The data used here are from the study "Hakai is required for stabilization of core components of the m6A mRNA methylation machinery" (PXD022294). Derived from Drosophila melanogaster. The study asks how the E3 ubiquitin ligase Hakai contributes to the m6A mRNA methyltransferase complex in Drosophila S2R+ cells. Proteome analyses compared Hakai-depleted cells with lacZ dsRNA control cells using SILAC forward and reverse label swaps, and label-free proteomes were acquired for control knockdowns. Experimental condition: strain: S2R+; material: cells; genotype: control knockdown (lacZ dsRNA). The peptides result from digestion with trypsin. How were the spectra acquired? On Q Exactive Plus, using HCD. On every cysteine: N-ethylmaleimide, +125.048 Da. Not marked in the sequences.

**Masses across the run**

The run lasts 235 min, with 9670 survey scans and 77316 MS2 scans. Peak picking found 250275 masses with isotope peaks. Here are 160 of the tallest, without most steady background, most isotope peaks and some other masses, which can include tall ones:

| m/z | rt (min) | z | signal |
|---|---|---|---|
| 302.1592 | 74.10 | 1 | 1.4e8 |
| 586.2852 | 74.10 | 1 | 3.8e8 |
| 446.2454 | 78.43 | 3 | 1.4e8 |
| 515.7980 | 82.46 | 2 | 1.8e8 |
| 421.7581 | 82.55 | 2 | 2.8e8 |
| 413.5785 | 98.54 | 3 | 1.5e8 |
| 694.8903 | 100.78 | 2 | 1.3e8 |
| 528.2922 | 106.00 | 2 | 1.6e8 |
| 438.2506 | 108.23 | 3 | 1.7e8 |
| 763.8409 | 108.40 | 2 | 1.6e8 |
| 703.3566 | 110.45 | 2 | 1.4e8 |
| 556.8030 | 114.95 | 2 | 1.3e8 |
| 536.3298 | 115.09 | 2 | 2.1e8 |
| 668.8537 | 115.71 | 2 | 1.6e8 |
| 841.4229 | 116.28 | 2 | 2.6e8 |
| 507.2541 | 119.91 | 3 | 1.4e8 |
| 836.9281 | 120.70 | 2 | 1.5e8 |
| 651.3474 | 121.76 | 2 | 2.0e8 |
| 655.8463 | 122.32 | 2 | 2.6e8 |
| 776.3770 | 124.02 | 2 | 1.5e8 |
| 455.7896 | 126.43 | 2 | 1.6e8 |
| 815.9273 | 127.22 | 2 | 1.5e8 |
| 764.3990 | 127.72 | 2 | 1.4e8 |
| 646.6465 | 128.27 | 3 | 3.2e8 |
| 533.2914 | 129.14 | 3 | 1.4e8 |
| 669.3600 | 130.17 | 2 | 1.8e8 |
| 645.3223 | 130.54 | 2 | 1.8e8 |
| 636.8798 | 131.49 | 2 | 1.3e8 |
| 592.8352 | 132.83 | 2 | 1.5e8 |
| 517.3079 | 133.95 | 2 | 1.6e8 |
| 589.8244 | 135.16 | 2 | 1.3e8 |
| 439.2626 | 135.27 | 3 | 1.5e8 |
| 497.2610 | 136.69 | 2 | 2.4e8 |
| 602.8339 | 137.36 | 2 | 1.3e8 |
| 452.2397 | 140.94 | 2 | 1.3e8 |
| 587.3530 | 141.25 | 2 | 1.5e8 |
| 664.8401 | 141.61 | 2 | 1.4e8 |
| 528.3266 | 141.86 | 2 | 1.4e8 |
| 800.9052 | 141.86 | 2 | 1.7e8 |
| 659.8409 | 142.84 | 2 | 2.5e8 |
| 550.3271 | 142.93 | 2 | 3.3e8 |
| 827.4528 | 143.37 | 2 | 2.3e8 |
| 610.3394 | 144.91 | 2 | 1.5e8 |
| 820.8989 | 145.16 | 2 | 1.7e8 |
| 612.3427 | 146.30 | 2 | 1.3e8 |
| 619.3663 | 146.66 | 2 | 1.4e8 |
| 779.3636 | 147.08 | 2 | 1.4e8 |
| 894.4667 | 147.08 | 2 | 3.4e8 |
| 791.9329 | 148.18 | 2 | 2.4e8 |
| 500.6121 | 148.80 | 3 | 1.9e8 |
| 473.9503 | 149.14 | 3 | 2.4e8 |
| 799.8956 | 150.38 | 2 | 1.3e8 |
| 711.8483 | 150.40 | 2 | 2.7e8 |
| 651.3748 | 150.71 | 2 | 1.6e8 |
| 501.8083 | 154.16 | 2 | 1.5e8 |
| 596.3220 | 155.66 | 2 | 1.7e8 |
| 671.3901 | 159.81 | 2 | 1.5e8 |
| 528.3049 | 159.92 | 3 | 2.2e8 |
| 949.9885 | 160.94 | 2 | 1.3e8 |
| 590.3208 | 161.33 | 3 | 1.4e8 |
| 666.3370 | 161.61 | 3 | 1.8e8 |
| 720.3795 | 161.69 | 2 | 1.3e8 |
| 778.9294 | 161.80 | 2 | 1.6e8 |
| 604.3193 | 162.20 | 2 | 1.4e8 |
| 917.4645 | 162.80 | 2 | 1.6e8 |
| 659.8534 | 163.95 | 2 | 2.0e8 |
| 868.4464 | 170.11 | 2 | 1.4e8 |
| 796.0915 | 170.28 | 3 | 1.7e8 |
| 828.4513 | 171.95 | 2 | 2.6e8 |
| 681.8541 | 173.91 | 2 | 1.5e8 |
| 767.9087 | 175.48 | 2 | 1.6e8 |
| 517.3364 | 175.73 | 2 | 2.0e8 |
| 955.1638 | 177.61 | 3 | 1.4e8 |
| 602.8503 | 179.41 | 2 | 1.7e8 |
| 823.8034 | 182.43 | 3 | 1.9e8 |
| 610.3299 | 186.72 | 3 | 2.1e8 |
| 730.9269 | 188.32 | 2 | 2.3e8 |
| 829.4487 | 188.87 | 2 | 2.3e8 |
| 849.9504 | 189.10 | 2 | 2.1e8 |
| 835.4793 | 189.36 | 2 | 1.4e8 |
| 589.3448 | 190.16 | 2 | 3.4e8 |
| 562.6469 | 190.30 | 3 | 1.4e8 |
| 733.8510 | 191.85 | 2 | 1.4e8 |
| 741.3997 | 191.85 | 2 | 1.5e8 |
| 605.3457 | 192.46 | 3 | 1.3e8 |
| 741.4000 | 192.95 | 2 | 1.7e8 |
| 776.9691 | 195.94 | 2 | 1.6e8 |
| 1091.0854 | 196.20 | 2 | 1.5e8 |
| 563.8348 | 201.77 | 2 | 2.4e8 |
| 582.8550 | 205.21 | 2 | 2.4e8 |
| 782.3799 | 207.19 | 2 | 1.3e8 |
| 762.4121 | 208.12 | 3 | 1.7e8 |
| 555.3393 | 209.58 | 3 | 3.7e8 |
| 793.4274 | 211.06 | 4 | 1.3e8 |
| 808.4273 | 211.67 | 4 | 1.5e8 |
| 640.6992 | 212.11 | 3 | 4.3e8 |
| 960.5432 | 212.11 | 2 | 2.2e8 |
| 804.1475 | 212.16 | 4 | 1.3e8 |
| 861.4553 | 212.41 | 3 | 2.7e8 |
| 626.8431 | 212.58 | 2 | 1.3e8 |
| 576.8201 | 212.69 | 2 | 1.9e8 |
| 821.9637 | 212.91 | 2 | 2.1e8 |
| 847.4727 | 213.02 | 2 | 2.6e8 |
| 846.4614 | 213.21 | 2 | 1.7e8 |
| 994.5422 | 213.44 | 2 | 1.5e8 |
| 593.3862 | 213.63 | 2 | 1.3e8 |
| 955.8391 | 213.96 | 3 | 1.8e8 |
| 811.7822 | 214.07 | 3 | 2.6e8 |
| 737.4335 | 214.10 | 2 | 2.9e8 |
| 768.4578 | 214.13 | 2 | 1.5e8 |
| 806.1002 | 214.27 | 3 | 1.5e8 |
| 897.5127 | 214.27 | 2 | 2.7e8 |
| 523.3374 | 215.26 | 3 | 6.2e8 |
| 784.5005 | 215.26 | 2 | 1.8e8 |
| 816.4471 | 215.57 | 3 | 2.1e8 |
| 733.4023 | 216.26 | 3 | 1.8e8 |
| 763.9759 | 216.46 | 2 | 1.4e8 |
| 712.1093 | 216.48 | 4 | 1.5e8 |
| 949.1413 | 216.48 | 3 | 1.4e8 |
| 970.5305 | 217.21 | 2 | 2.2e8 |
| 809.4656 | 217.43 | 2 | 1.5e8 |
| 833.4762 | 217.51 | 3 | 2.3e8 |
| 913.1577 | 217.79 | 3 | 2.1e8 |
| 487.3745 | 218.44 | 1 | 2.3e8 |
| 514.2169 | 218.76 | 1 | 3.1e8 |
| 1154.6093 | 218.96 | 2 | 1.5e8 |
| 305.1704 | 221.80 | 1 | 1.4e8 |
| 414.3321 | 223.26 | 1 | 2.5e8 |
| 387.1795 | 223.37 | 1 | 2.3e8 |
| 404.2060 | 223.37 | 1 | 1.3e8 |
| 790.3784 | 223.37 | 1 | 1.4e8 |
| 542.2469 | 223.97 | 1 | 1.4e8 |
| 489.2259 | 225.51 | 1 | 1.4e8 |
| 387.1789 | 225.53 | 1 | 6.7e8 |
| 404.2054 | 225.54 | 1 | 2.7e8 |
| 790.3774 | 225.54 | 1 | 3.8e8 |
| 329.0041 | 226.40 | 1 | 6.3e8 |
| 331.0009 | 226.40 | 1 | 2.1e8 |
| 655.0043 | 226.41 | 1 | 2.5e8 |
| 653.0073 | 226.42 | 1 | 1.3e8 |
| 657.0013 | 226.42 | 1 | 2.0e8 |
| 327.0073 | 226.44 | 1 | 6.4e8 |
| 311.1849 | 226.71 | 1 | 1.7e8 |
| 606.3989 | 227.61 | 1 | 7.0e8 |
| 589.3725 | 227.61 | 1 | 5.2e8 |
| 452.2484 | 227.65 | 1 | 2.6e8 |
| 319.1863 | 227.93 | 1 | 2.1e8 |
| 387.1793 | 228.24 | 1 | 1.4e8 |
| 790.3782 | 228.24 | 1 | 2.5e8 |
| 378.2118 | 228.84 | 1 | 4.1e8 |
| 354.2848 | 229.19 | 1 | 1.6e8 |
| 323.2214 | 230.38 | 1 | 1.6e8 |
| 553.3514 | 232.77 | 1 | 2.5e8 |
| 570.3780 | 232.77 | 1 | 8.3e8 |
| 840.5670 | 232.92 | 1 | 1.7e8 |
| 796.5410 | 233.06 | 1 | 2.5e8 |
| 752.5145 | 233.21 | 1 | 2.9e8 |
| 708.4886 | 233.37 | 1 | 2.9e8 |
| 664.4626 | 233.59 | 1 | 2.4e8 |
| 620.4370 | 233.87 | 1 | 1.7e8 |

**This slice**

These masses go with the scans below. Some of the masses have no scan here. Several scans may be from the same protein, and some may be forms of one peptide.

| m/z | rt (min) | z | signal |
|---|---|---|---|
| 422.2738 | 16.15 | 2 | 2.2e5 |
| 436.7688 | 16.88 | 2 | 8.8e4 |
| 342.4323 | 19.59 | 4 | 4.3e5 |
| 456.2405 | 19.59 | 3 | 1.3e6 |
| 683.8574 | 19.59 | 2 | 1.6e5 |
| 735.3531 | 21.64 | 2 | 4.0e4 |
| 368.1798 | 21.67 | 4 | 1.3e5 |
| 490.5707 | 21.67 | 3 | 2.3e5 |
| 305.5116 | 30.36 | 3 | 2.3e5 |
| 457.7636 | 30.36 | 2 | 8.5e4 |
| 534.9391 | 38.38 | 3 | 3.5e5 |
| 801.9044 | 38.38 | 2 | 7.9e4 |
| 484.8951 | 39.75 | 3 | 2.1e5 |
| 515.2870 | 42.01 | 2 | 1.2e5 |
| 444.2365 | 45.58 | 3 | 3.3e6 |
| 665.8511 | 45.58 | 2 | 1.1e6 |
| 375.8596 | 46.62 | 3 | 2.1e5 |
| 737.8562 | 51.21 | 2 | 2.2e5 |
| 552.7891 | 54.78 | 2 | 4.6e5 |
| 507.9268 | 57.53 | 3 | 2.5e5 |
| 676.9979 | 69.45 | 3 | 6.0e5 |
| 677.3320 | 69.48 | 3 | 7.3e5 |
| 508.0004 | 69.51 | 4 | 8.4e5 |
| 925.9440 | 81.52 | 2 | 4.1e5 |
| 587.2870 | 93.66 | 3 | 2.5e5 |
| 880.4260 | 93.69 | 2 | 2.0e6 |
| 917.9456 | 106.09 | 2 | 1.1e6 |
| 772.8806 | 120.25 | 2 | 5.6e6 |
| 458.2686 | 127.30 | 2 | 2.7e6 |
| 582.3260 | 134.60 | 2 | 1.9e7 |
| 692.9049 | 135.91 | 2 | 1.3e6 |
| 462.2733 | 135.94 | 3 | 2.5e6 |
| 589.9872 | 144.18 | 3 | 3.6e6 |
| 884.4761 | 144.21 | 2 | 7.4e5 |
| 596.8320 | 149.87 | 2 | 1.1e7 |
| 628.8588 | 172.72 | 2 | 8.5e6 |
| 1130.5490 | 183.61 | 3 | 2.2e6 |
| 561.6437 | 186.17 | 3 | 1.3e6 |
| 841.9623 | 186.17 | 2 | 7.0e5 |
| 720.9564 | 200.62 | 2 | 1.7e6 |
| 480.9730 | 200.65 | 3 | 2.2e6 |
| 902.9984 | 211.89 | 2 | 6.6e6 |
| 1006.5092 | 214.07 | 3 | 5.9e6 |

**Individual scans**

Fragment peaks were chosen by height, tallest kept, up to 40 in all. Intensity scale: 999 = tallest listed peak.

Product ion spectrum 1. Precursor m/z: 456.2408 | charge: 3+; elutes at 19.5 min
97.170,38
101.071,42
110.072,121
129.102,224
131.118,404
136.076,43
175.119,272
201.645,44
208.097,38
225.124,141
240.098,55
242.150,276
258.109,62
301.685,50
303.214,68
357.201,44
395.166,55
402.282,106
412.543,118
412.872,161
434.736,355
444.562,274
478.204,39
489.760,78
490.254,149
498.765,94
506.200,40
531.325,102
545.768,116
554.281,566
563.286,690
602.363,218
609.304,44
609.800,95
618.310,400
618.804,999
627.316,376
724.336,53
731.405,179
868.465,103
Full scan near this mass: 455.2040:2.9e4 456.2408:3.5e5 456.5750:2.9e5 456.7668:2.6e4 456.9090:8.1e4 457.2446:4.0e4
Proposed peptide: LQEQHEAEVKR
How sure: 99%
Protein: FI04457p (GCC185, Q9VGE4)
Explained peaks: y(10)-NH3²⁺ (618.804) | y(9)²⁺ (563.286) | y(9)-H2O²⁺ (554.281) | y(10)²⁺ (627.316) | y(7)²⁺ (434.736) | b(2) (242.150) | y(1) (175.119) | y(5) (602.363) | y(6) (731.405) | y(8)-NH3²⁺ (490.254) | b(2)-NH3 (225.124) | immonium H (110.072) | y(3) (402.282) | y(7) (868.465) | y(4) (531.325) | y(8)²⁺ (498.765) | y(8)-H2O²⁺ (489.760) | y(2) (303.214) | internal QE (258.109) | internal QE-H2O (240.098) | internal EQH (395.166) | y(5)²⁺ (301.685) | y(3)²⁺ (201.645) | y(6)-H2O²⁺ (357.201) | immonium Q (101.071)

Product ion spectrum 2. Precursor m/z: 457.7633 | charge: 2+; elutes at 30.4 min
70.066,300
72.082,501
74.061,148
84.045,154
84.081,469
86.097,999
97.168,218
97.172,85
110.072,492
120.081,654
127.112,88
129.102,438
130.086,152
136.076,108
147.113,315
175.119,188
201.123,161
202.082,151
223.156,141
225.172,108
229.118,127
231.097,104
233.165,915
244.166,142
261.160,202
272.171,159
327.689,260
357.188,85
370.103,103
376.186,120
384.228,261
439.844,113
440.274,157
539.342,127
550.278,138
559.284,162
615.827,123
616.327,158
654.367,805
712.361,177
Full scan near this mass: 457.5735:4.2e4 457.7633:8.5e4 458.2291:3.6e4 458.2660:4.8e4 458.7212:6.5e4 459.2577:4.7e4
Proposed peptide: FIDVHRK
How sure: 98%
Protein: FI04457p (GCC185, Q9VGE4)
Explained peaks: immonium L/I (86.097) | a(2) (233.165) | y(5) (654.367) | immonium F (120.081) | immonium V (72.082) | immonium H (110.072) | immonium K-NH3 (84.081) | y(1)-H2O (129.102) | y(1) (147.113) | y(6)²⁺ (384.228) | y(5)²⁺ (327.689) | b(2) (261.160) | internal ID-CO (201.123) | y(3) (440.274) | y(1)-NH3 (130.086) | internal ID (229.118) | y(4) (539.342) | b(3) (376.186)

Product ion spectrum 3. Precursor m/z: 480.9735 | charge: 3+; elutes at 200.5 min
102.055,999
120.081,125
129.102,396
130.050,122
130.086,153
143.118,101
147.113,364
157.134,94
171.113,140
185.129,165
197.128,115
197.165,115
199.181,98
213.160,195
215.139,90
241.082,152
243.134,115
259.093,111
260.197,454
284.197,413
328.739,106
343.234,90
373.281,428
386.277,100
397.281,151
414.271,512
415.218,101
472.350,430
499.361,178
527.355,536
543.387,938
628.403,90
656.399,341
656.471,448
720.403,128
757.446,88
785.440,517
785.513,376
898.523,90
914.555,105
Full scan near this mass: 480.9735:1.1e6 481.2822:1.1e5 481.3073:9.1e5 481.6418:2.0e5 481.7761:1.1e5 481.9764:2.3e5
Proposed peptide: KITALEELAVIIK
How sure: 99%
Protein: FI04457p (GCC185, Q9VGE4)
Explained peaks: immonium E (102.055) | y(5) (543.387) | b(5) (527.355) | b(7) (785.440) | b(4) (414.271) | y(2) (260.197) | y(6) (656.471) | y(4) (472.350) | y(3) (373.281) | internal LAV (284.197) | y(1)-H2O (129.102) | y(7) (785.513) | y(1) (147.113) | b(6) (656.399) | internal VI (213.160) | a(5) (499.361) | internal AL (185.129) | y(1)-NH3 (130.086) | internal EE-H2O (241.082) | internal LAVI (397.281) | internal AV (171.113) | internal IT-H2O (197.128) | internal LE (243.134) | internal EE (259.093) | y(6)²⁺ (328.739) | y(8) (914.555) | internal TALE (415.218) | internal AV-CO (143.118) | a(4) (386.277) | internal AL-CO (157.134) | b(8) (898.523) | b(3) (343.234) | internal IT (215.139) | a(6) (628.403) | a(7) (757.446)

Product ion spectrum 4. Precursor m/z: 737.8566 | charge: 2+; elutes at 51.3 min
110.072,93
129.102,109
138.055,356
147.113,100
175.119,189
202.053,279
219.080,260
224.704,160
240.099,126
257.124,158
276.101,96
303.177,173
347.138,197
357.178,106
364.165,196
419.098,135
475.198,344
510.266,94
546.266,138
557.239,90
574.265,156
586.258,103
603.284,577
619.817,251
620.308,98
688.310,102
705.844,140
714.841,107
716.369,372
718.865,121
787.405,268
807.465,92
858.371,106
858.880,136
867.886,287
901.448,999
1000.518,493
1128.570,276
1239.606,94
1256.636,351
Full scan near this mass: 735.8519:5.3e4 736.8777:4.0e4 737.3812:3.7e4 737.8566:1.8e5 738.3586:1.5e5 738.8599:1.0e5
Proposed peptide: AM(+15.99)QQVNALGNEQR
How sure: 99%
Protein: FI04457p (GCC185, Q9VGE4)
Explained peaks: y(8) (901.448) | y(5) (603.284) | y(9) (1000.518) | y(6) (716.369) | y(11) (1256.636) | b(4) (475.198) | y(10) (1128.570) | y(7) (787.405) | b(2) (219.080) | y(11)-H2O²⁺ (619.817) | b(3) (347.138) | y(1) (175.119) | y(2) (303.177) | internal QQ (257.124) | b(5) (574.265) | y(4) (546.266) | y(5)-NH3 (586.258) | b(6) (688.310) | y(11)-NH3²⁺ (620.308) | internal M(+15.99)Q (276.101) | b(5)-CH4SO (510.266) | y(11)-NH3 (1239.606) | b(5)-NH3 (557.239)

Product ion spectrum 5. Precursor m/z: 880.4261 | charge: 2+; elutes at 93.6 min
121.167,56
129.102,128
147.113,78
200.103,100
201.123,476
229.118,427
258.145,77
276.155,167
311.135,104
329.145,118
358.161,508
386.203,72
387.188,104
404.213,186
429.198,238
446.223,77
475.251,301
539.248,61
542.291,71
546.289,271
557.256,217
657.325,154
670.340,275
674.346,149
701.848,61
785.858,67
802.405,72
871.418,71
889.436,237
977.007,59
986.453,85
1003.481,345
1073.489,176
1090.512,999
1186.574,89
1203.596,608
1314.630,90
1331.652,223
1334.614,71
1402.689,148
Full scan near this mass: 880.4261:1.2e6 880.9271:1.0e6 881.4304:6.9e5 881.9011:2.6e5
Proposed peptide: DLEAQLSNSQQAAQEK
How sure: 99%
Protein: FI04457p (GCC185, Q9VGE4)
Explained peaks: y(10) (1090.512) | y(11) (1203.596) | b(3) (358.161) | a(2) (201.123) | b(2) (229.118) | y(9) (1003.481) | y(4) (475.251) | b(6) (670.340) | y(5) (546.289) | b(4) (429.198) | y(8) (889.436) | y(12) (1331.652) | b(5) (557.256) | y(3) (404.213) | y(10)-NH3 (1073.489) | y(2) (276.155) | y(6)-NH3 (657.325) | y(6) (674.346) | y(13) (1402.689) | y(1)-H2O (129.102) | internal EAQ (329.145) | internal EAQ-H2O (311.135) | y(3)-NH3 (387.188) | internal AQ (200.103) | y(12)-NH3 (1314.630) | y(11)-NH3 (1186.574) | y(9)-NH3 (986.453) | y(1) (147.113) | y(2)-H2O (258.145) | y(3)-H2O (386.203) | y(7) (802.405) | b(8) (871.418) | y(13)²⁺ (701.848) | b(5)-H2O (539.248)

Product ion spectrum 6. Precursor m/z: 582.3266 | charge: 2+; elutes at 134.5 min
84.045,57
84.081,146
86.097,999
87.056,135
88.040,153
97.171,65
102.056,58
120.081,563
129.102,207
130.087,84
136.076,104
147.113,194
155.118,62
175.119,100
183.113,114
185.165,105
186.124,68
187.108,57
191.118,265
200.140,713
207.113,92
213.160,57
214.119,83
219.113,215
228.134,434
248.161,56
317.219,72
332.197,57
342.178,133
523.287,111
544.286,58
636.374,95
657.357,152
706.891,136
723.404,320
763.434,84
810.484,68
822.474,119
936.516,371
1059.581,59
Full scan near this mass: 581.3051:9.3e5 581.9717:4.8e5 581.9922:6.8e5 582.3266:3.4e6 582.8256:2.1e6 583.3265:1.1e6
Proposed peptide: NLNVSLFQTK
How sure: 99%
Protein: FI04457p (GCC185, Q9VGE4)
Explained peaks: immonium L/I (86.097) | a(2) (200.140) | immonium F (120.081) | b(2) (228.134) | y(8) (936.516) | y(6) (723.404) | y(1)-H2O (129.102) | y(1) (147.113) | immonium K-NH3 (84.081) | a(1) (87.056) | b(3) (342.178) | y(7) (822.474) | y(4) (523.287) | y(5) (636.374) | y(1)-NH3 (130.087) | internal NV (214.119) | internal NV-CO (186.124) | internal VS (187.108) | immonium Q-NH3 (84.045) | y(2) (248.161)

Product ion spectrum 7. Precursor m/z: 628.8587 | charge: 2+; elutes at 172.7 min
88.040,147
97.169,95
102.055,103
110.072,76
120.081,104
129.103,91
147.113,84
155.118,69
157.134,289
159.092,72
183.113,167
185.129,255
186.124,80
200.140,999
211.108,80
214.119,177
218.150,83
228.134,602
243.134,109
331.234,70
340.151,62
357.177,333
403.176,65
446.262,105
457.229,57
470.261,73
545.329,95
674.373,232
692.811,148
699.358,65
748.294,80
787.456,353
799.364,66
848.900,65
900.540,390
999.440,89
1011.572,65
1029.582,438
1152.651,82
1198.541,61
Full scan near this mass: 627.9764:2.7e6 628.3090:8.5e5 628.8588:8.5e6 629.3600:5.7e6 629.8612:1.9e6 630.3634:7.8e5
Proposed peptide: NLELLEVDIAK
How sure: 99%
Protein: FI04457p (GCC185, Q9VGE4)
Explained peaks: a(2) (200.140) | b(2) (228.134) | y(9) (1029.582) | y(8) (900.540) | y(7) (787.456) | b(3) (357.177) | internal IA-CO (157.134) | internal IA (185.129) | y(6) (674.373) | immonium D (88.040) | internal LE (243.134) | y(4) (446.262) | immonium E (102.055) | y(5) (545.329) | y(1)-H2O (129.103) | y(1) (147.113) | y(2) (218.150) | b(2)-NH3 (211.108) | b(4) (470.261) | y(3) (331.234) | y(9)-H2O (1011.572) | b(3)-NH3 (340.151) | internal LEVD (457.229)

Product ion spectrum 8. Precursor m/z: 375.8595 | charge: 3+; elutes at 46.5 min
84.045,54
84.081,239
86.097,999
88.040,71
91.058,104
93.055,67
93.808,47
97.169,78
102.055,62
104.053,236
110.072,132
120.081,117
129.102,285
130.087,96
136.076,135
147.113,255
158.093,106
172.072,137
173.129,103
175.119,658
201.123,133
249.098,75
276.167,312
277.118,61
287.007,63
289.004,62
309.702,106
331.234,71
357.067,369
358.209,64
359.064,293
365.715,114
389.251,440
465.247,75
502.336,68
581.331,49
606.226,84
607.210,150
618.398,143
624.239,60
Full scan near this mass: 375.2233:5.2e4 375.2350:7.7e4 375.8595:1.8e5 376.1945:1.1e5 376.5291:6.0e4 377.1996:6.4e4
Proposed peptide: QHNEDLLTR
How sure: 99%
Protein: FI04457p (GCC185, Q9VGE4)
Explained peaks: immonium L/I (86.097) | y(1) (175.119) | y(3) (389.251) | y(2) (276.167) | b(5)-NH3 (607.210) | immonium H (110.072) | y(1)-NH3 (158.093) | b(5)-H2O (606.226) | b(2)-NH3 (249.098) | immonium D (88.040) | y(4) (502.336) | immonium E (102.055) | b(5) (624.239) | immonium E-H2O (84.045)

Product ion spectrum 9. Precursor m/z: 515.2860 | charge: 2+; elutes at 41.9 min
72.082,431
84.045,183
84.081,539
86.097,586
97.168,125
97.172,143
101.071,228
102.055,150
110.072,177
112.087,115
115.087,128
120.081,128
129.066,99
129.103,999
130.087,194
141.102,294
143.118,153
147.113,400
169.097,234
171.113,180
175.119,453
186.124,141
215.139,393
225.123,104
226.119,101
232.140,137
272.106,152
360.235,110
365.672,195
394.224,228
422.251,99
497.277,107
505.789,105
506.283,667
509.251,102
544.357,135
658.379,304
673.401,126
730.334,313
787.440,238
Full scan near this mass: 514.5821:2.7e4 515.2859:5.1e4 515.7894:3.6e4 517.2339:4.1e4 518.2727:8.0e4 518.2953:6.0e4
Proposed peptide: ELNEALKGR
How sure: 95%
Protein: FI04457p (GCC185, Q9VGE4)
Explained peaks: parent-H2O²⁺ (506.283) | immonium L/I (86.097) | immonium K-NH3 (84.081) | y(1) (175.119) | a(2) (215.139) | y(7) (787.440) | y(7)²⁺ (394.224) | immonium E-H2O (84.045) | a(1) (102.055) | y(2) (232.140) | y(5) (544.357) | y(6) (673.401) | immonium R-NH3 (112.087) | y(3) (360.235) | b(2)-H2O (225.123)

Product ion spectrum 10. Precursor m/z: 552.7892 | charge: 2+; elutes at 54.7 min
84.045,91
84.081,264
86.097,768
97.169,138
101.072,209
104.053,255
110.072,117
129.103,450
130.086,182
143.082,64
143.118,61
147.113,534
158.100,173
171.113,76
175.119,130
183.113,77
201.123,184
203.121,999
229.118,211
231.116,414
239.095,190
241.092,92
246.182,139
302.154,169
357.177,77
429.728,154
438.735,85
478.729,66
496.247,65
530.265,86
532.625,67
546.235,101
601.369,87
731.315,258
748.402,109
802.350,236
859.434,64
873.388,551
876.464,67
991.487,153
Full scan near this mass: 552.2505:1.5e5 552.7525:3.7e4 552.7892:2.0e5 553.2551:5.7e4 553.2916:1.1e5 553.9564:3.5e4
Proposed peptide: LDQM(+15.99)QNLVK
How sure: 99%
Protein: FI04457p (GCC185, Q9VGE4)
Explained peaks: immonium L/I (86.097) | y(1) (147.113) | y(1)-H2O (129.103) | immonium K-NH3 (84.081) | immonium M (104.053) | b(2) (229.118) | immonium Q (101.072) | a(2) (201.123) | y(1)-NH3 (130.086) | y(8) (991.487) | y(2) (246.182) | y(6) (748.402) | immonium Q-NH3 (84.045) | y(5) (601.369) | y(7)²⁺ (438.735) | b(3) (357.177) | y(7) (876.464) | y(8)²⁺ (496.247) | y(7)-NH3 (859.434)

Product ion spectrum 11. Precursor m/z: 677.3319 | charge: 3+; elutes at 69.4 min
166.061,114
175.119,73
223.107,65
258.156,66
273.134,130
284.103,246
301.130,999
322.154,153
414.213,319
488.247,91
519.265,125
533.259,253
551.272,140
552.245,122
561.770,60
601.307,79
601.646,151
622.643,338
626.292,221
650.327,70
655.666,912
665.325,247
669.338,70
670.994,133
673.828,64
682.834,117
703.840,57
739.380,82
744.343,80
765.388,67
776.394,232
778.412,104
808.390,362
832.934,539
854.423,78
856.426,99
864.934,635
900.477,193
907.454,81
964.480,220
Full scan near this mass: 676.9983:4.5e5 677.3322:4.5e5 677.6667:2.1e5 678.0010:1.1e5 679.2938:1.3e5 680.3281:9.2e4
Proposed peptide: YHLKEQEHGELLTEM(+15.99)R picked at isotope +1
How sure: 99%
Protein: FI04457p (GCC185, Q9VGE4)
Explained peaks: b(2) (301.130) | parent-CH4SO³⁺ (655.666) | y(14)²⁺ (864.934) | y(14)-CH4SO²⁺ (832.934) | y(13)²⁺ (808.390) | y(15)³⁺ (622.643) | b(3) (414.213) | b(8)²⁺ (533.259) | y(5) (665.325) | y(13)-CH4SO²⁺ (776.394) | b(10)²⁺ (626.292) | y(8) (964.480) | y(8)-CH4SO (900.477) | y(2) (322.154) | y(9)²⁺ (551.272) | parent-H2O³⁺ (670.994) | a(2) (273.134) | y(4) (552.245) | b(11)²⁺ (682.834) | y(6) (778.412) | y(14)-NH3²⁺ (856.426) | y(4)-CH4SO (488.247) | b(12)²⁺ (739.380) | y(7) (907.454) | y(12)²⁺ (744.343) | b(14)²⁺ (854.423) | y(1) (175.119) | y(2)-CH4SO (258.156) | b(11)-H2O²⁺ (673.828) | b(9)²⁺ (561.770)

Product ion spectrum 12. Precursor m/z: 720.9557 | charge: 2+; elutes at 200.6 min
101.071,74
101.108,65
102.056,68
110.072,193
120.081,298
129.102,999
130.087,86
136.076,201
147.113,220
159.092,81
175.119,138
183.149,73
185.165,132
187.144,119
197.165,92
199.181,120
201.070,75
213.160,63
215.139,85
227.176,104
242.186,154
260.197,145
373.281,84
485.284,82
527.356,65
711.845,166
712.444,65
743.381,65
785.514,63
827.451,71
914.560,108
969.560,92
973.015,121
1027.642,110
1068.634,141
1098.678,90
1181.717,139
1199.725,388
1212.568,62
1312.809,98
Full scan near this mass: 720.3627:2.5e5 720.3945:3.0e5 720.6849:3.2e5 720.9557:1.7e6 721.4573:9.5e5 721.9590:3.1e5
Same neutral mass as scan 3, at another charge and at about the same time. The peaks in common include that scan's b(5), y(1), y(2), y(3), y(7) and y(8).
Proposed peptide: KITALEELAVIIK
How sure: 99%
Protein: FI04457p (GCC185, Q9VGE4)
Explained peaks: y(1)-H2O (129.102) | y(11) (1199.725) | y(1) (147.113) | b(2) (242.186) | y(2) (260.197) | b(10) (1068.634) | b(11) (1181.717) | y(9) (1027.642) | y(8) (914.560) | y(12) (1312.809) | b(9) (969.560) | y(10) (1098.678) | y(1)-NH3 (130.087) | y(3) (373.281) | b(9)²⁺ (485.284) | immonium E (102.056) | parent-NH3²⁺ (712.444) | b(5) (527.356) | a(1) (101.108) | y(7) (785.514)

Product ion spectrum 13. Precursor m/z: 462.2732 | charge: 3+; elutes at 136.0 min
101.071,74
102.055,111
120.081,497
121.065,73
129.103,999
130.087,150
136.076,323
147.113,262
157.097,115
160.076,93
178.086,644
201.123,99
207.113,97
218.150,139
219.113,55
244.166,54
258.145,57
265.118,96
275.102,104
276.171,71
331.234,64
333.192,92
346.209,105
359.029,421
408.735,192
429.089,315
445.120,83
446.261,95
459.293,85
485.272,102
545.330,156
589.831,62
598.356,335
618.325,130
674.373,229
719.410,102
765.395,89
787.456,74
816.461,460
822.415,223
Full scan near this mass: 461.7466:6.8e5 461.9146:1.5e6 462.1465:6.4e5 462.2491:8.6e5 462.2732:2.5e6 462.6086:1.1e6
Against scan 7, the neutral mass is about 128.09 Da heavier. Recurring here: that scan's y(1), y(2), y(3), y(4), y(5), y(6) and y(7). Shifted by that mass: scan 7's b(3) to 485.272 (b(4) here), b(4) to 598.356 (b(5) here).
Proposed peptide: KNLELLEVDIAK
How sure: 99%
Protein: FI04457p (GCC185, Q9VGE4)
Explained peaks: y(1)-H2O (129.103) | b(5) (598.356) | y(1) (147.113) | y(6) (674.373) | y(5) (545.330) | y(1)-NH3 (130.087) | y(2) (218.150) | immonium E (102.055) | b(4) (485.272) | y(2)-NH3 (201.123) | y(4) (446.261) | y(7) (787.456) | y(3) (331.234)

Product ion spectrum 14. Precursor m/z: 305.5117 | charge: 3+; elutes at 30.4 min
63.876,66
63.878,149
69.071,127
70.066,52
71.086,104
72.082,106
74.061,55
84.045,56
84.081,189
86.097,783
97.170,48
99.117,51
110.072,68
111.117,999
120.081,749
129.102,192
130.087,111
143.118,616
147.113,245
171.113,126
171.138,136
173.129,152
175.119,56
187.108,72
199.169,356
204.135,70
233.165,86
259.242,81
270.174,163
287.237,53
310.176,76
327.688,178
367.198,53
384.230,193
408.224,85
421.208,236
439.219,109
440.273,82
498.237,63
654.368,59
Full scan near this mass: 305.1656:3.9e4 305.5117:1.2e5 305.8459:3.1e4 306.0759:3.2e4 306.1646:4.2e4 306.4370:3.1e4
The same neutral mass as scan 2, in a different charge state and at about the same time. Recurring here: that scan's y(1), y(3), y(5), y(5)²⁺ and y(6)²⁺.
Proposed peptide: FIDVHRK
How sure: 99%
Protein: FI04457p (GCC185, Q9VGE4)
Explained peaks: immonium L/I (86.097) | immonium F (120.081) | y(1) (147.113) | y(6)²⁺ (384.230) | y(1)-H2O (129.102) | immonium K-NH3 (84.081) | y(5)²⁺ (327.688) | y(4)²⁺ (270.174) | y(1)-NH3 (130.087) | immonium V (72.082) | a(2) (233.165) | y(3) (440.273) | immonium H (110.072) | y(5) (654.368) | y(1)²⁺ (74.061)

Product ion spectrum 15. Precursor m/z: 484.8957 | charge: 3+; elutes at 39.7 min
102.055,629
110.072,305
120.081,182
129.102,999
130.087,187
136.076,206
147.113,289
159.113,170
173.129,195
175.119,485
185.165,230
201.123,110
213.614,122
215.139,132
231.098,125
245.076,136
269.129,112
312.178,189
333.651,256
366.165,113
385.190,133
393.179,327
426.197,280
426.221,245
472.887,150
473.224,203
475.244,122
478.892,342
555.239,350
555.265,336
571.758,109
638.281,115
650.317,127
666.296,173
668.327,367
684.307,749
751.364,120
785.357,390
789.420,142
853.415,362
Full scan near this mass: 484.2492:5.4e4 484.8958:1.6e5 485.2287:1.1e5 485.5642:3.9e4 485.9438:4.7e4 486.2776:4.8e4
Proposed peptide: (-17.03)-QAKDELTEENHR
How sure: 99%
Protein: FI04457p (GCC185, Q9VGE4)
Explained peaks: y(5) (684.307) | immonium E (102.055) | y(1) (175.119) | y(6) (785.357) | b(6) (668.327) | b(5) (555.239) | parent-H2O³⁺ (478.892) | y(4) (555.265) | y(6)²⁺ (393.179) | immonium H (110.072) | b(4) (426.197) | y(5)-H2O²⁺ (333.651) | y(3) (426.221) | internal ELTE (473.224) | y(2) (312.178) | y(5)-H2O (666.296) | internal DE (245.076) | b(7)²⁺ (385.190) | internal LT (215.139) | b(6)-H2O (650.317) | internal TE (231.098) | y(3)²⁺ (213.614) | b(7)-H2O (751.364) | y(4)-H2O²⁺ (269.129) | y(9)²⁺ (571.758)

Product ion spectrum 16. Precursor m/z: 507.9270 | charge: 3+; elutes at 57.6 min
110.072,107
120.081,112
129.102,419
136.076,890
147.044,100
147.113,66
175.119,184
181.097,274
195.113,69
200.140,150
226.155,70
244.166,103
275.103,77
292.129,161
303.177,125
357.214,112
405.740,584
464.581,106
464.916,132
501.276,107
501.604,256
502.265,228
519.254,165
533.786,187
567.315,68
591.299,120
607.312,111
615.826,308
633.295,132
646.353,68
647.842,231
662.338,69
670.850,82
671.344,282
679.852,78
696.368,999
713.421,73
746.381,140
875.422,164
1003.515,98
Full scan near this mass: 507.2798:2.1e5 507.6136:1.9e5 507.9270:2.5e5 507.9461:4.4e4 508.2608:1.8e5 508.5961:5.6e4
Proposed peptide: YQNIKELNSEQR
How sure: 99%
Protein: FI04457p (GCC185, Q9VGE4)
Explained peaks: immonium Y (136.076) | y(10)²⁺ (615.826) | y(11)-NH3²⁺ (671.344) | b(8)²⁺ (502.265) | y(1) (175.119) | b(4) (519.254) | y(7) (875.422) | b(2) (292.129) | y(6) (746.381) | y(5) (633.295) | y(2) (303.177) | y(10)-NH3²⁺ (607.312) | b(8) (1003.515) | y(11)-H2O²⁺ (670.850) | y(11)²⁺ (679.852) | b(2)-NH3 (275.103)

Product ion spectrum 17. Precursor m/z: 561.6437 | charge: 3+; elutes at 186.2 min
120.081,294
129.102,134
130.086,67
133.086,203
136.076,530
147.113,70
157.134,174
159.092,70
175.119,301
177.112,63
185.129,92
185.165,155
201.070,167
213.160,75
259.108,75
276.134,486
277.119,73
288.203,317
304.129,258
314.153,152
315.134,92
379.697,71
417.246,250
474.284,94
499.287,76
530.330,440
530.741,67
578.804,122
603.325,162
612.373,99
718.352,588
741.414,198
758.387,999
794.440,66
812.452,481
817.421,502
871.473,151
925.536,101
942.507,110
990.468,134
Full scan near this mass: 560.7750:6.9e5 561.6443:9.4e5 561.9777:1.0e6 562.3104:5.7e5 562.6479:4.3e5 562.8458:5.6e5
Proposed peptide: KLQELEAICIELR
How sure: 99%
Protein: FI04457p (GCC185, Q9VGE4)
Explained peaks: y(5) (758.387) | b(7) (812.452) | y(4) (530.330) | y(2) (288.203) | y(1) (175.119) | y(3) (417.246) | b(6) (741.414) | internal AI-CO (157.134) | y(6) (871.473) | y(7) (942.507) | b(8) (925.536) | b(5) (612.373) | internal AI (185.129) | b(4) (499.287) | y(5)²⁺ (379.697) | b(7)-H2O (794.440) | b(3)-NH3²⁺ (177.112)

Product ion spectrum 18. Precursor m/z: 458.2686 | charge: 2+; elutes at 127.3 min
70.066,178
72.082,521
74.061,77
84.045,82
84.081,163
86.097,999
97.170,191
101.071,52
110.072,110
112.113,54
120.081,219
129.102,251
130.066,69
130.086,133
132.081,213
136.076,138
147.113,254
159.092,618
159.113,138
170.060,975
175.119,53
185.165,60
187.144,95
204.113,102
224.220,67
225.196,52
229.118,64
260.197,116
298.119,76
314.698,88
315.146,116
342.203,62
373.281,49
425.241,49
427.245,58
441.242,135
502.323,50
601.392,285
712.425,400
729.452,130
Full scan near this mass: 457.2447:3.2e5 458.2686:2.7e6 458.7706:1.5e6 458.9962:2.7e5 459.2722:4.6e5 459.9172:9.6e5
Proposed peptide: WQVEIIK
How sure: 99%
Protein: FI04457p (GCC185, Q9VGE4)
Explained peaks: immonium L/I (86.097) | immonium W (159.092) | immonium V (72.082) | y(6)-NH3 (712.425) | y(5) (601.392) | y(1) (147.113) | y(1)-H2O (129.102) | immonium K-NH3 (84.081) | y(1)-NH3 (130.086) | y(6) (729.452) | y(2) (260.197) | b(2) (315.146) | immonium E-H2O (84.045) | b(2)-NH3 (298.119) | internal VE (229.118) | internal VEI (342.203) | immonium Q (101.071) | y(4) (502.323) | y(3) (373.281)

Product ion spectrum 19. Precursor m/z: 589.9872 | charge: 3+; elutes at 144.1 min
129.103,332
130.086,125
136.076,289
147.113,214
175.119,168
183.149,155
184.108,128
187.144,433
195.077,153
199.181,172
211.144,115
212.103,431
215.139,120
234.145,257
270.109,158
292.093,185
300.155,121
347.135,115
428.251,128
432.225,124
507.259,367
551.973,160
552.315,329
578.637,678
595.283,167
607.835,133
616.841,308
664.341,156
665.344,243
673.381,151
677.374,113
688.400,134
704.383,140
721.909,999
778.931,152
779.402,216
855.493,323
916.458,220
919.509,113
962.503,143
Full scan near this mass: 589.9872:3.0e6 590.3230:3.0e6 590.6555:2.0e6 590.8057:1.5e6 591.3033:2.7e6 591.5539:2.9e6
Proposed peptide: NPNPIEALSKDEIISK
How sure: 99%
Protein: FI04457p (GCC185, Q9VGE4)
Explained peaks: y(13)²⁺ (721.909) | b(2) (212.103) | y(1)-H2O (129.103) | y(10)²⁺ (552.315) | y(11)²⁺ (616.841) | y(2) (234.145) | y(1) (147.113) | y(15)³⁺ (551.973) | b(2)-NH3 (195.077) | y(14)²⁺ (778.931) | y(12)²⁺ (673.381) | y(6) (704.383) | y(11)-H2O²⁺ (607.835) | a(2) (184.108) | y(1)-NH3 (130.086) | y(8) (919.509)

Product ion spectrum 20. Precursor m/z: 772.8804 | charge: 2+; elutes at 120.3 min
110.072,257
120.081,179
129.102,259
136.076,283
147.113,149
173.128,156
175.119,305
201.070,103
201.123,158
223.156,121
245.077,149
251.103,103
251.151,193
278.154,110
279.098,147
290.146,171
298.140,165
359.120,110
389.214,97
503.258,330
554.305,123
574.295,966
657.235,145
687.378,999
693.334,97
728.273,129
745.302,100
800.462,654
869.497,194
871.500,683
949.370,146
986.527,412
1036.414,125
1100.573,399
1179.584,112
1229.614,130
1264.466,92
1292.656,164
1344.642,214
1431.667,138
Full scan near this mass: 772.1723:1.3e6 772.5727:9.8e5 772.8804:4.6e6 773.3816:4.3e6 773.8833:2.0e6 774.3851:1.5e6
Proposed peptide: LSDENDALLANVDR
How sure: 99%
Protein: FI04457p (GCC185, Q9VGE4)
Explained peaks: y(6) (687.378) | y(5) (574.295) | y(8) (871.500) | y(7) (800.462) | y(9) (986.527) | y(10) (1100.573) | y(4) (503.258) | y(1) (175.119) | y(12) (1344.642) | y(2) (290.146) | b(3)-H2O (298.140) | b(2) (201.123) | a(2) (173.128) | internal DE (245.077) | b(6)-NH3 (657.235) | y(13) (1431.667) | y(11) (1229.614) | b(7)-NH3 (728.273) | internal DEN (359.120) | b(7) (745.302) | y(3) (389.214)

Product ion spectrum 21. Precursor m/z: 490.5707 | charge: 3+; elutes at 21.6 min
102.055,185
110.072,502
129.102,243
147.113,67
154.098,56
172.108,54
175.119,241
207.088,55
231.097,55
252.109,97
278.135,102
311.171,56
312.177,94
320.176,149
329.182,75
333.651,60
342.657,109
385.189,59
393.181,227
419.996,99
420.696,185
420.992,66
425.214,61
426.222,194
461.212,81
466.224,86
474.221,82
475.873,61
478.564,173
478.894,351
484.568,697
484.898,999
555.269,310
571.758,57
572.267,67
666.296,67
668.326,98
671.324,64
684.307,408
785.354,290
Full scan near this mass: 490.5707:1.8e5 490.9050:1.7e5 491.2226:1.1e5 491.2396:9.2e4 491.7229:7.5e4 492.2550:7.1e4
Against scan 15, the neutral mass is about 17.03 Da heavier. The peaks in common include scan 15's y(1), y(2), y(3), y(4), y(5), y(6), y(6)²⁺ and y(9)²⁺. Moved by the same mass: scan 15's b(5) to 572.267.
Proposed peptide: QAKDELTEENHR
How sure: 99%
Protein: FI04457p (GCC185, Q9VGE4)
Explained peaks: parent-NH3³⁺ (484.898) | parent-H2O³⁺ (484.568) | immonium H (110.072) | y(5) (684.307) | y(4) (555.269) | y(6) (785.354) | y(1) (175.119) | y(6)²⁺ (393.181) | y(3) (426.222) | immonium E (102.055) | y(5)²⁺ (342.657) | y(4)²⁺ (278.135) | b(6)-NH3 (668.326) | internal NH (252.109) | y(2) (312.177) | b(5) (572.267) | y(5)-H2O (666.296) | y(11)²⁺ (671.324) | b(4)-H2O (425.214) | y(5)-H2O²⁺ (333.651) | b(7)-NH3²⁺ (385.189) | y(9)²⁺ (571.758) | b(3)-NH3 (311.171) | internal TE (231.097) | a(2) (172.108)

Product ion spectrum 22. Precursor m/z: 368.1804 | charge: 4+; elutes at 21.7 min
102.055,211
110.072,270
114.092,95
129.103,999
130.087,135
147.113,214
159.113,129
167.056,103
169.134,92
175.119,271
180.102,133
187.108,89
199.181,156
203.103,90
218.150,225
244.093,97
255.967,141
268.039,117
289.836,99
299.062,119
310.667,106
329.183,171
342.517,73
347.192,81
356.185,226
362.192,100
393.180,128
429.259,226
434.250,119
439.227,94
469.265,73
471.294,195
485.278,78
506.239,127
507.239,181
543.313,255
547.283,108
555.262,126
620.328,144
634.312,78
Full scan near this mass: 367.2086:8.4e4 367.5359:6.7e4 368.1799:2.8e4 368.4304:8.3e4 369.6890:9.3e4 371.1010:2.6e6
Same neutral mass as scan 21, in a different charge state and at about the same time. The peaks in common include scan 21's y(1), y(4) and y(6)²⁺.
Proposed peptide: QAKDELTEENHR
How sure: 90%
Protein: FI04457p (GCC185, Q9VGE4)
Explained peaks: y(1) (175.119) | immonium H (110.072) | immonium E (102.055) | y(6)²⁺ (393.180) | y(4) (555.262)

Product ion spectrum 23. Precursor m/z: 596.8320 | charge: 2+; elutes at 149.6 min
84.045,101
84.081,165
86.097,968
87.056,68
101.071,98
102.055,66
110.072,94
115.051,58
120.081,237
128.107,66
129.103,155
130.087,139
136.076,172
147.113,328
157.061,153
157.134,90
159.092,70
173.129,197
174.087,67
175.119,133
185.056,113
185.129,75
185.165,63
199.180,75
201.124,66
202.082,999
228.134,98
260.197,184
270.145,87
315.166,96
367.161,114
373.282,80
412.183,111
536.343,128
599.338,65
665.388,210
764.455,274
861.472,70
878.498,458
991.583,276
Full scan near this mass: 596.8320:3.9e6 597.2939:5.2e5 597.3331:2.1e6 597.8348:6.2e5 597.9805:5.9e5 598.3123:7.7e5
Proposed peptide: SNLNVEYLLK
How sure: 99%
Protein: FI04457p (GCC185, Q9VGE4)
Explained peaks: b(2) (202.082) | immonium L/I (86.097) | y(7) (878.498) | y(1) (147.113) | y(8) (991.583) | y(6) (764.455) | y(5) (665.388) | y(2) (260.197) | immonium Y (136.076) | immonium K-NH3 (84.081) | y(1)-H2O (129.103) | y(1)-NH3 (130.087) | y(4) (536.343) | b(2)-NH3 (185.056) | b(4)-NH3 (412.183) | immonium E-H2O (84.045) | internal NL (228.134) | b(3) (315.166) | y(3) (373.282) | y(7)-NH3 (861.472) | immonium N (87.056) | a(2) (174.087) | immonium E (102.055)

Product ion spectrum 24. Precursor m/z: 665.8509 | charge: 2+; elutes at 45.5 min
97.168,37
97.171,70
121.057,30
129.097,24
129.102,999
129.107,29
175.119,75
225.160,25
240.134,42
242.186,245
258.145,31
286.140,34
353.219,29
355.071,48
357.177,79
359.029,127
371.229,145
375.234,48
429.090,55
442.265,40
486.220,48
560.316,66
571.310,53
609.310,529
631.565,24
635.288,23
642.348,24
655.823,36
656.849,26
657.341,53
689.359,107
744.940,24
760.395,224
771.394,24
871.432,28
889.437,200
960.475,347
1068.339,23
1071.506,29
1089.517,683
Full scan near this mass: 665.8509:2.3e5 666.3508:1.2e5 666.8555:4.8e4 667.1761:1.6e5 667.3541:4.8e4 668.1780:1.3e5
Proposed peptide: IKEAEAENASLR
How sure: 99%
Protein: FI04457p (GCC185, Q9VGE4)
Explained peaks: y(10) (1089.517) | y(11)²⁺ (609.310) | y(9) (960.475) | b(2) (242.186) | y(7) (760.395) | y(8) (889.437) | b(3) (371.229) | y(6) (689.359) | y(1) (175.119) | y(5) (560.316) | parent-NH3²⁺ (657.341) | b(5) (571.310) | y(3) (375.234) | internal KE-H2O (240.134) | b(4) (442.265) | internal KE (258.145) | y(10)-H2O (1071.506) | b(3)-H2O (353.219) | y(8)-H2O (871.432) | parent-H2O²⁺ (656.849) | b(2)-NH3 (225.160) | b(7) (771.394) | b(6) (642.348)

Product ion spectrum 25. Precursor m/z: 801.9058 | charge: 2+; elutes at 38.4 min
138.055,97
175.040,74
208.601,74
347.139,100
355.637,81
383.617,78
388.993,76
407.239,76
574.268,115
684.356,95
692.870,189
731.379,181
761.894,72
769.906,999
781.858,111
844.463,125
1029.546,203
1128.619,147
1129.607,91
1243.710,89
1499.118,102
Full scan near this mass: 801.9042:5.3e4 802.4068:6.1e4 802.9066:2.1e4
Relative to scan 4, the neutral mass is about 128.10 Da heavier. Recurring here: scan 4's b(3) and b(5). Moved by the same mass: scan 4's y(5) to 731.379 (y(6) here), y(6) to 844.463 (y(7) here), y(8) to 1029.546 (y(9) here), y(9) to 1128.619 (y(10) here).
Proposed peptide: AM(+15.99)QQVNALGNEQRK
How sure: 90%
Protein: FI04457p (GCC185, Q9VGE4)
Explained peaks: parent-CH4SO²⁺ (769.906) | y(9) (1029.546) | y(12)²⁺ (692.870) | y(6) (731.379) | y(10) (1128.619) | y(7) (844.463) | b(5) (574.268) | b(3) (347.139) | y(12)-NH3²⁺ (684.356)

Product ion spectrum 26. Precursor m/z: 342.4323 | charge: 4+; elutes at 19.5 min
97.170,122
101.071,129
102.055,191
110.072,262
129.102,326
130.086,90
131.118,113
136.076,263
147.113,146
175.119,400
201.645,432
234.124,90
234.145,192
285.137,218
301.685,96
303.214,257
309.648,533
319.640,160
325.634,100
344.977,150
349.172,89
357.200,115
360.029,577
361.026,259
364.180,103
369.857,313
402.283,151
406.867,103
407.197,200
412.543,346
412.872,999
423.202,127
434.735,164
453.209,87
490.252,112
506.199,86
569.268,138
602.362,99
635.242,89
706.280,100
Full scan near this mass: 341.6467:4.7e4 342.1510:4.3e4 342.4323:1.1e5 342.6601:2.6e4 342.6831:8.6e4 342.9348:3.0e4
Same neutral mass as scan 1, in a different charge state and at about the same time. Recurring here: scan 1's y(1), y(2), y(3), y(3)²⁺, y(5), y(5)²⁺ and y(7)²⁺.
Proposed peptide: LQEQHEAEVKR
How sure: 99%
Protein: FI04457p (GCC185, Q9VGE4)
Explained peaks: y(3)²⁺ (201.645) | y(1) (175.119) | immonium H (110.072) | y(2) (303.214) | immonium E (102.055) | y(7)²⁺ (434.735) | y(3) (402.283) | immonium Q (101.071) | y(6)-H2O²⁺ (357.200) | y(8)-NH3²⁺ (490.252) | y(5) (602.362) | y(5)²⁺ (301.685)

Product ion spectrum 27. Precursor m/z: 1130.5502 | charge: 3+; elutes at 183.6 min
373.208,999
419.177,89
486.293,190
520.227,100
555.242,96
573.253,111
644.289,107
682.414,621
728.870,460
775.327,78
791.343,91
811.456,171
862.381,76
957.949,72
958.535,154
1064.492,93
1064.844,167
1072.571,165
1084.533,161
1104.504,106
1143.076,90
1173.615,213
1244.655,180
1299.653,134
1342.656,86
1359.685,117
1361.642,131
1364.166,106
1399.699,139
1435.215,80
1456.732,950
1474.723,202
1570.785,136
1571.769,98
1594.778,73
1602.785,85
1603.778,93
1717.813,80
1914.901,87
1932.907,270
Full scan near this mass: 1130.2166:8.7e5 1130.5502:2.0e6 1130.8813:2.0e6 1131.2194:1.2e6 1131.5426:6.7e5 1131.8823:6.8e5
Proposed peptide: LSDENDALLANVDRMEKAM(+15.99)QQVNALGNEQR picked at isotope +1
How sure: 15%
Not ruled out: YDDNGNLLSLTYRGNTIPM(+15.99)EYNAQDRIVK [5%]; NWNVSRPRPPICGTNPEGNDLSESQVQIR picked at isotope +1 [5%]
Protein: FI04457p (GCC185, Q9VGE4), if the peptide is right
Explained peaks (top candidate): y(13) (1474.723) | y(14) iso1 (1603.778) | b(17) (1914.901) | y(14) (1602.785) | y(28)²⁺ (1594.778) | b(17)²⁺ (957.949)

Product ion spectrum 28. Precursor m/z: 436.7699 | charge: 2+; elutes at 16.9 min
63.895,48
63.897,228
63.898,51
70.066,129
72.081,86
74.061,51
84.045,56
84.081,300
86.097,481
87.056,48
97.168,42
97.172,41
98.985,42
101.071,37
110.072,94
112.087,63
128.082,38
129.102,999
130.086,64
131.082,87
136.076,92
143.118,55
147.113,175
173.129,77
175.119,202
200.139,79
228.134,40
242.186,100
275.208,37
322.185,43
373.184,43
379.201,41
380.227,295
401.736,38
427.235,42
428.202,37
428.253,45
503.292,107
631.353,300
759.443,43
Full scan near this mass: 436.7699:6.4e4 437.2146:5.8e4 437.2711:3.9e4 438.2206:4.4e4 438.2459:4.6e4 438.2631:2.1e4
Proposed peptide: IKQLQSR
How sure: 75%
Protein: FI04457p (GCC185, Q9VGE4), if the peptide is right
Explained peaks: immonium L/I (86.097) | y(5) (631.353) | immonium K-NH3 (84.081) | y(6)²⁺ (380.227) | y(1) (175.119) | y(4) (503.292) | b(2) (242.186) | immonium R-NH3 (112.087) | immonium Q-NH3 (84.045) | parent-NH3²⁺ (428.253) | y(6) (759.443) | y(3)-NH3 (373.184) | immonium Q (101.071)

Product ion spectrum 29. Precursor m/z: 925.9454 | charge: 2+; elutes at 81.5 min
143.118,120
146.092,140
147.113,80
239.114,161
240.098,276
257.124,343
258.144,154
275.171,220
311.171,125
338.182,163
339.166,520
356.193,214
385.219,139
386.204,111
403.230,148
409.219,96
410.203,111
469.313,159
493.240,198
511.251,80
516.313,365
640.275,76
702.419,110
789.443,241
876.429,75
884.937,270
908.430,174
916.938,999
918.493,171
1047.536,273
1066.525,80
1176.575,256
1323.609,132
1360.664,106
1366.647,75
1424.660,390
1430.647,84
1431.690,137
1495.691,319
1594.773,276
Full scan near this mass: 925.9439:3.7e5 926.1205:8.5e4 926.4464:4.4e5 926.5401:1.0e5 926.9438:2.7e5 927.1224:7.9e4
Proposed peptide: QQVATM(+15.99)EEESSVLQQK
How sure: 99%
Protein: FI04457p (GCC185, Q9VGE4)
Explained peaks: parent-H2O²⁺ (916.938) | b(3)-NH3 (339.166) | y(12) (1424.660) | y(4) (516.313) | b(2) (257.124) | y(13) (1495.691) | b(2)-NH3 (240.098) | y(14) (1594.773) | y(9) (1047.536) | y(10) (1176.575) | y(7) (789.443) | y(2) (275.171) | b(3) (356.193) | y(8) (918.493) | b(3)-H2O (338.182) | b(2)-H2O (239.114) | y(2)-NH3 (258.144) | y(3) (403.230) | y(3)-H2O (385.219) | y(13)-CH4SO (1431.690) | y(11) (1323.609) | b(4)-NH3 (410.203) | y(3)-NH3 (386.204) | y(6) (702.419) | y(12)-CH4SO (1360.664) | b(4)-H2O (409.219) | b(13)-H2O (1430.647) | b(5)-NH3 (511.251) | y(1) (147.113)

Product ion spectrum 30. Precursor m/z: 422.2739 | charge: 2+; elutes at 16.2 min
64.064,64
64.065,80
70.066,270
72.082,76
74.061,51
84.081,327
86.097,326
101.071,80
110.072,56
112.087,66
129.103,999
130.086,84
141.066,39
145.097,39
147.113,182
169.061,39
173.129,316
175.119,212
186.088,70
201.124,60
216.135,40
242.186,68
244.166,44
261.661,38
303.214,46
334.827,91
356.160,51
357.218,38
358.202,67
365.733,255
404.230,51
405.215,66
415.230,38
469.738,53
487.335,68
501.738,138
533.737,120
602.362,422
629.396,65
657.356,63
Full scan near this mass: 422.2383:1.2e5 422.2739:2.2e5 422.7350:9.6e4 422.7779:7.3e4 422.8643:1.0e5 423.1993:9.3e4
Proposed peptide: LKDALKR
How sure: 75%
Protein: FI04457p (GCC185, Q9VGE4), if the peptide is right
Explained peaks: y(5) (602.362) | immonium K-NH3 (84.081) | immonium L/I (86.097) | y(6)²⁺ (365.733) | y(1) (175.119) | y(4) (487.335) | b(2) (242.186) | immonium R-NH3 (112.087) | y(2) (303.214) | b(3) (357.218)

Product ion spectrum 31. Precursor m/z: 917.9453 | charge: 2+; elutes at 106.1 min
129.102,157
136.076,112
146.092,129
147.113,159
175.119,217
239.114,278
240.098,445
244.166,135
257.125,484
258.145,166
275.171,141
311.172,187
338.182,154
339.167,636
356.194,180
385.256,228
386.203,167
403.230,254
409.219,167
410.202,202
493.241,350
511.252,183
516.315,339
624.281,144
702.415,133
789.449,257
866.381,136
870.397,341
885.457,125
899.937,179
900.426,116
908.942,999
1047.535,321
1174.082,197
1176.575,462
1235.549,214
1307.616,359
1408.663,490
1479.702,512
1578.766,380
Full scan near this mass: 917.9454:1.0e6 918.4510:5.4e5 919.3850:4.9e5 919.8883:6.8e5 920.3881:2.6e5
Compared with scan 29, this peptide measures about 16.00 Da lighter. The peaks in common include scan 29's y(1), y(2), y(3), y(4), y(6), y(7), y(9) and y(10). Moved by the same mass: scan 29's y(11) to 1307.616, y(12) to 1408.663, y(13) to 1479.702, y(14) to 1578.766.
Proposed peptide: QQVATMEEESSVLQQK
How sure: 99%
Protein: FI04457p (GCC185, Q9VGE4)
Explained peaks: parent-H2O²⁺ (908.942) | b(3)-NH3 (339.167) | y(13) (1479.702) | y(12) (1408.663) | b(2) (257.125) | y(10) (1176.575) | b(2)-NH3 (240.098) | y(14) (1578.766) | y(11) (1307.616) | y(4) (516.315) | y(9) (1047.535) | b(2)-H2O (239.114) | y(7) (789.449) | y(3) (403.230) | b(4)-NH3 (410.202) | b(5)-NH3 (511.252) | b(3) (356.194) | y(3)-NH3 (386.203) | b(4)-H2O (409.219) | y(2)-NH3 (258.145) | y(1) (147.113) | y(1)-H2O (129.102) | b(3)-H2O (338.182) | y(2) (275.171) | y(6) (702.415)

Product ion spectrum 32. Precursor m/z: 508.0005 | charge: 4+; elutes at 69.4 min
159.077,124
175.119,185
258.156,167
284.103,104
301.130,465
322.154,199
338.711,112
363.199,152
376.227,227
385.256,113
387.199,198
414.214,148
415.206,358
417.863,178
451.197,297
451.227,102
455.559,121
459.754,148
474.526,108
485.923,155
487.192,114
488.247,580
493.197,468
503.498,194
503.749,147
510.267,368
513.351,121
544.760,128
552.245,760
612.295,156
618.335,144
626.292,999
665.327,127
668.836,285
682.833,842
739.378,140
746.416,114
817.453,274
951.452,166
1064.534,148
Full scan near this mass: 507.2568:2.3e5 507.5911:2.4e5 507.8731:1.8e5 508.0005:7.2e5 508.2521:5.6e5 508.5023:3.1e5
Proposed peptide: YHLKEQEHGELLTEM(+15.99)R
How sure: 99%
Protein: FI04457p (GCC185, Q9VGE4)
Explained peaks: b(10)²⁺ (626.292) | b(11)²⁺ (682.833) | y(4) (552.245) | y(4)-CH4SO (488.247) | b(2) (301.130) | y(3) (451.197) | y(2) (322.154) | y(3)-CH4SO (387.199) | parent-H2O⁴⁺ (503.498) | y(1) (175.119) | b(10)³⁺ (417.863) | y(2)-CH4SO (258.156) | b(3) (414.214) | parent-NH3⁴⁺ (503.749) | b(12)²⁺ (739.378) | y(5) (665.327) | b(11)³⁺ (455.559)

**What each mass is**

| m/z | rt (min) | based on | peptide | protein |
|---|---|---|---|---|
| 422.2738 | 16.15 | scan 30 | LKDALKR (uncertain) | GCC185, if the peptide is right |
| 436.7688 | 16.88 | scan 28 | IKQLQSR (uncertain) | GCC185, if the peptide is right |
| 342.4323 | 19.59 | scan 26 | LQEQHEAEVKR | GCC185 |
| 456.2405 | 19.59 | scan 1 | LQEQHEAEVKR | GCC185 |
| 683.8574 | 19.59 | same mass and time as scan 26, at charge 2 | LQEQHEAEVKR | GCC185 |
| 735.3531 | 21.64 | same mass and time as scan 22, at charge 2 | QAKDELTEENHR | GCC185 |
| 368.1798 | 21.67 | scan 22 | QAKDELTEENHR | GCC185 |
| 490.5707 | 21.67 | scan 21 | QAKDELTEENHR | GCC185 |
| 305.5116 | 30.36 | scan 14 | FIDVHRK | GCC185 |
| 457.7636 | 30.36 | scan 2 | FIDVHRK | GCC185 |
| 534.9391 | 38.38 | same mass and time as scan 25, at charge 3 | AM(+15.99)QQVNALGNEQRK | GCC185 |
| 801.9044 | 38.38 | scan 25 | AM(+15.99)QQVNALGNEQRK | GCC185 |
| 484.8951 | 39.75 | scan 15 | (-17.03)-QAKDELTEENHR | GCC185 |
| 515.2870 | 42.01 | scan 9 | ELNEALKGR | GCC185 |
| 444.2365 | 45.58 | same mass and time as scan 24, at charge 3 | IKEAEAENASLR | GCC185 |
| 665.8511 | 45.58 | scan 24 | IKEAEAENASLR | GCC185 |
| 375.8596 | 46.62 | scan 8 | QHNEDLLTR | GCC185 |
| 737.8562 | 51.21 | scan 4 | AM(+15.99)QQVNALGNEQR | GCC185 |
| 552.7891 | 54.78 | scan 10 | LDQM(+15.99)QNLVK | GCC185 |
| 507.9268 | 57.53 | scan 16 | YQNIKELNSEQR | GCC185 |
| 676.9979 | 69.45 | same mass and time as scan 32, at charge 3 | YHLKEQEHGELLTEM(+15.99)R | GCC185 |
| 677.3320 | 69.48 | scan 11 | YHLKEQEHGELLTEM(+15.99)R picked at isotope +1 | GCC185 |
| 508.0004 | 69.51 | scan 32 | YHLKEQEHGELLTEM(+15.99)R | GCC185 |
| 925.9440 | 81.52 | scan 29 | QQVATM(+15.99)EEESSVLQQK | GCC185 |
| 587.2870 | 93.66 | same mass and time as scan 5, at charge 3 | DLEAQLSNSQQAAQEK | GCC185 |
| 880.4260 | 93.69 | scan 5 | DLEAQLSNSQQAAQEK | GCC185 |
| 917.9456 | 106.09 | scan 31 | QQVATMEEESSVLQQK | GCC185 |
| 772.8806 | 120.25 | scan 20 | LSDENDALLANVDR | GCC185 |
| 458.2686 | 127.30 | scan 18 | WQVEIIK | GCC185 |
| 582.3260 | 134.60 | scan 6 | NLNVSLFQTK | GCC185 |
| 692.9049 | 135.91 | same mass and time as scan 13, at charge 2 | KNLELLEVDIAK | GCC185 |
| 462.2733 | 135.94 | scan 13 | KNLELLEVDIAK | GCC185 |
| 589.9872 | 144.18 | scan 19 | NPNPIEALSKDEIISK | GCC185 |
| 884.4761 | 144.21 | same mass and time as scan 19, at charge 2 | NPNPIEALSKDEIISK | GCC185 |
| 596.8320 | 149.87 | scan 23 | SNLNVEYLLK | GCC185 |
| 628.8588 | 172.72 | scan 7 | NLELLEVDIAK | GCC185 |
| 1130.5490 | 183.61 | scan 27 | LSDENDALLANVDRMEKAM(+15.99)QQVNALGNEQR picked at isotope +1 (only a guess) | GCC185, if the peptide is right |
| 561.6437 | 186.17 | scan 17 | KLQELEAICIELR | GCC185 |
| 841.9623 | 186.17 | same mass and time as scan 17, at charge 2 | KLQELEAICIELR | GCC185 |
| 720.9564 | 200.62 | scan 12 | KITALEELAVIIK | GCC185 |
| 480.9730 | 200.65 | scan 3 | KITALEELAVIIK | GCC185 |
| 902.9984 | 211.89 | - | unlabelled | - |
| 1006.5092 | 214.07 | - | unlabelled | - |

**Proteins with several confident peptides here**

- Scans 1, 2, 3, 4, 5, 6, 7, 8, 9, 10, 11, 12, 13, 14, 15, 16, 17, 18, 19, 20, 21, 22, 23, 24, 25, 26, 29, 31 and 32: 22 peptides of FI04457p (GCC185, Q9VGE4). These scans cover residues 12-27, 40-51, 118-131, 135-199, 209-215, 240-246, 311-333, 359-377, 389-435, 442-452 and 455-470 of its 1135 residues. Scans 27, 28 and 30 may belong here too.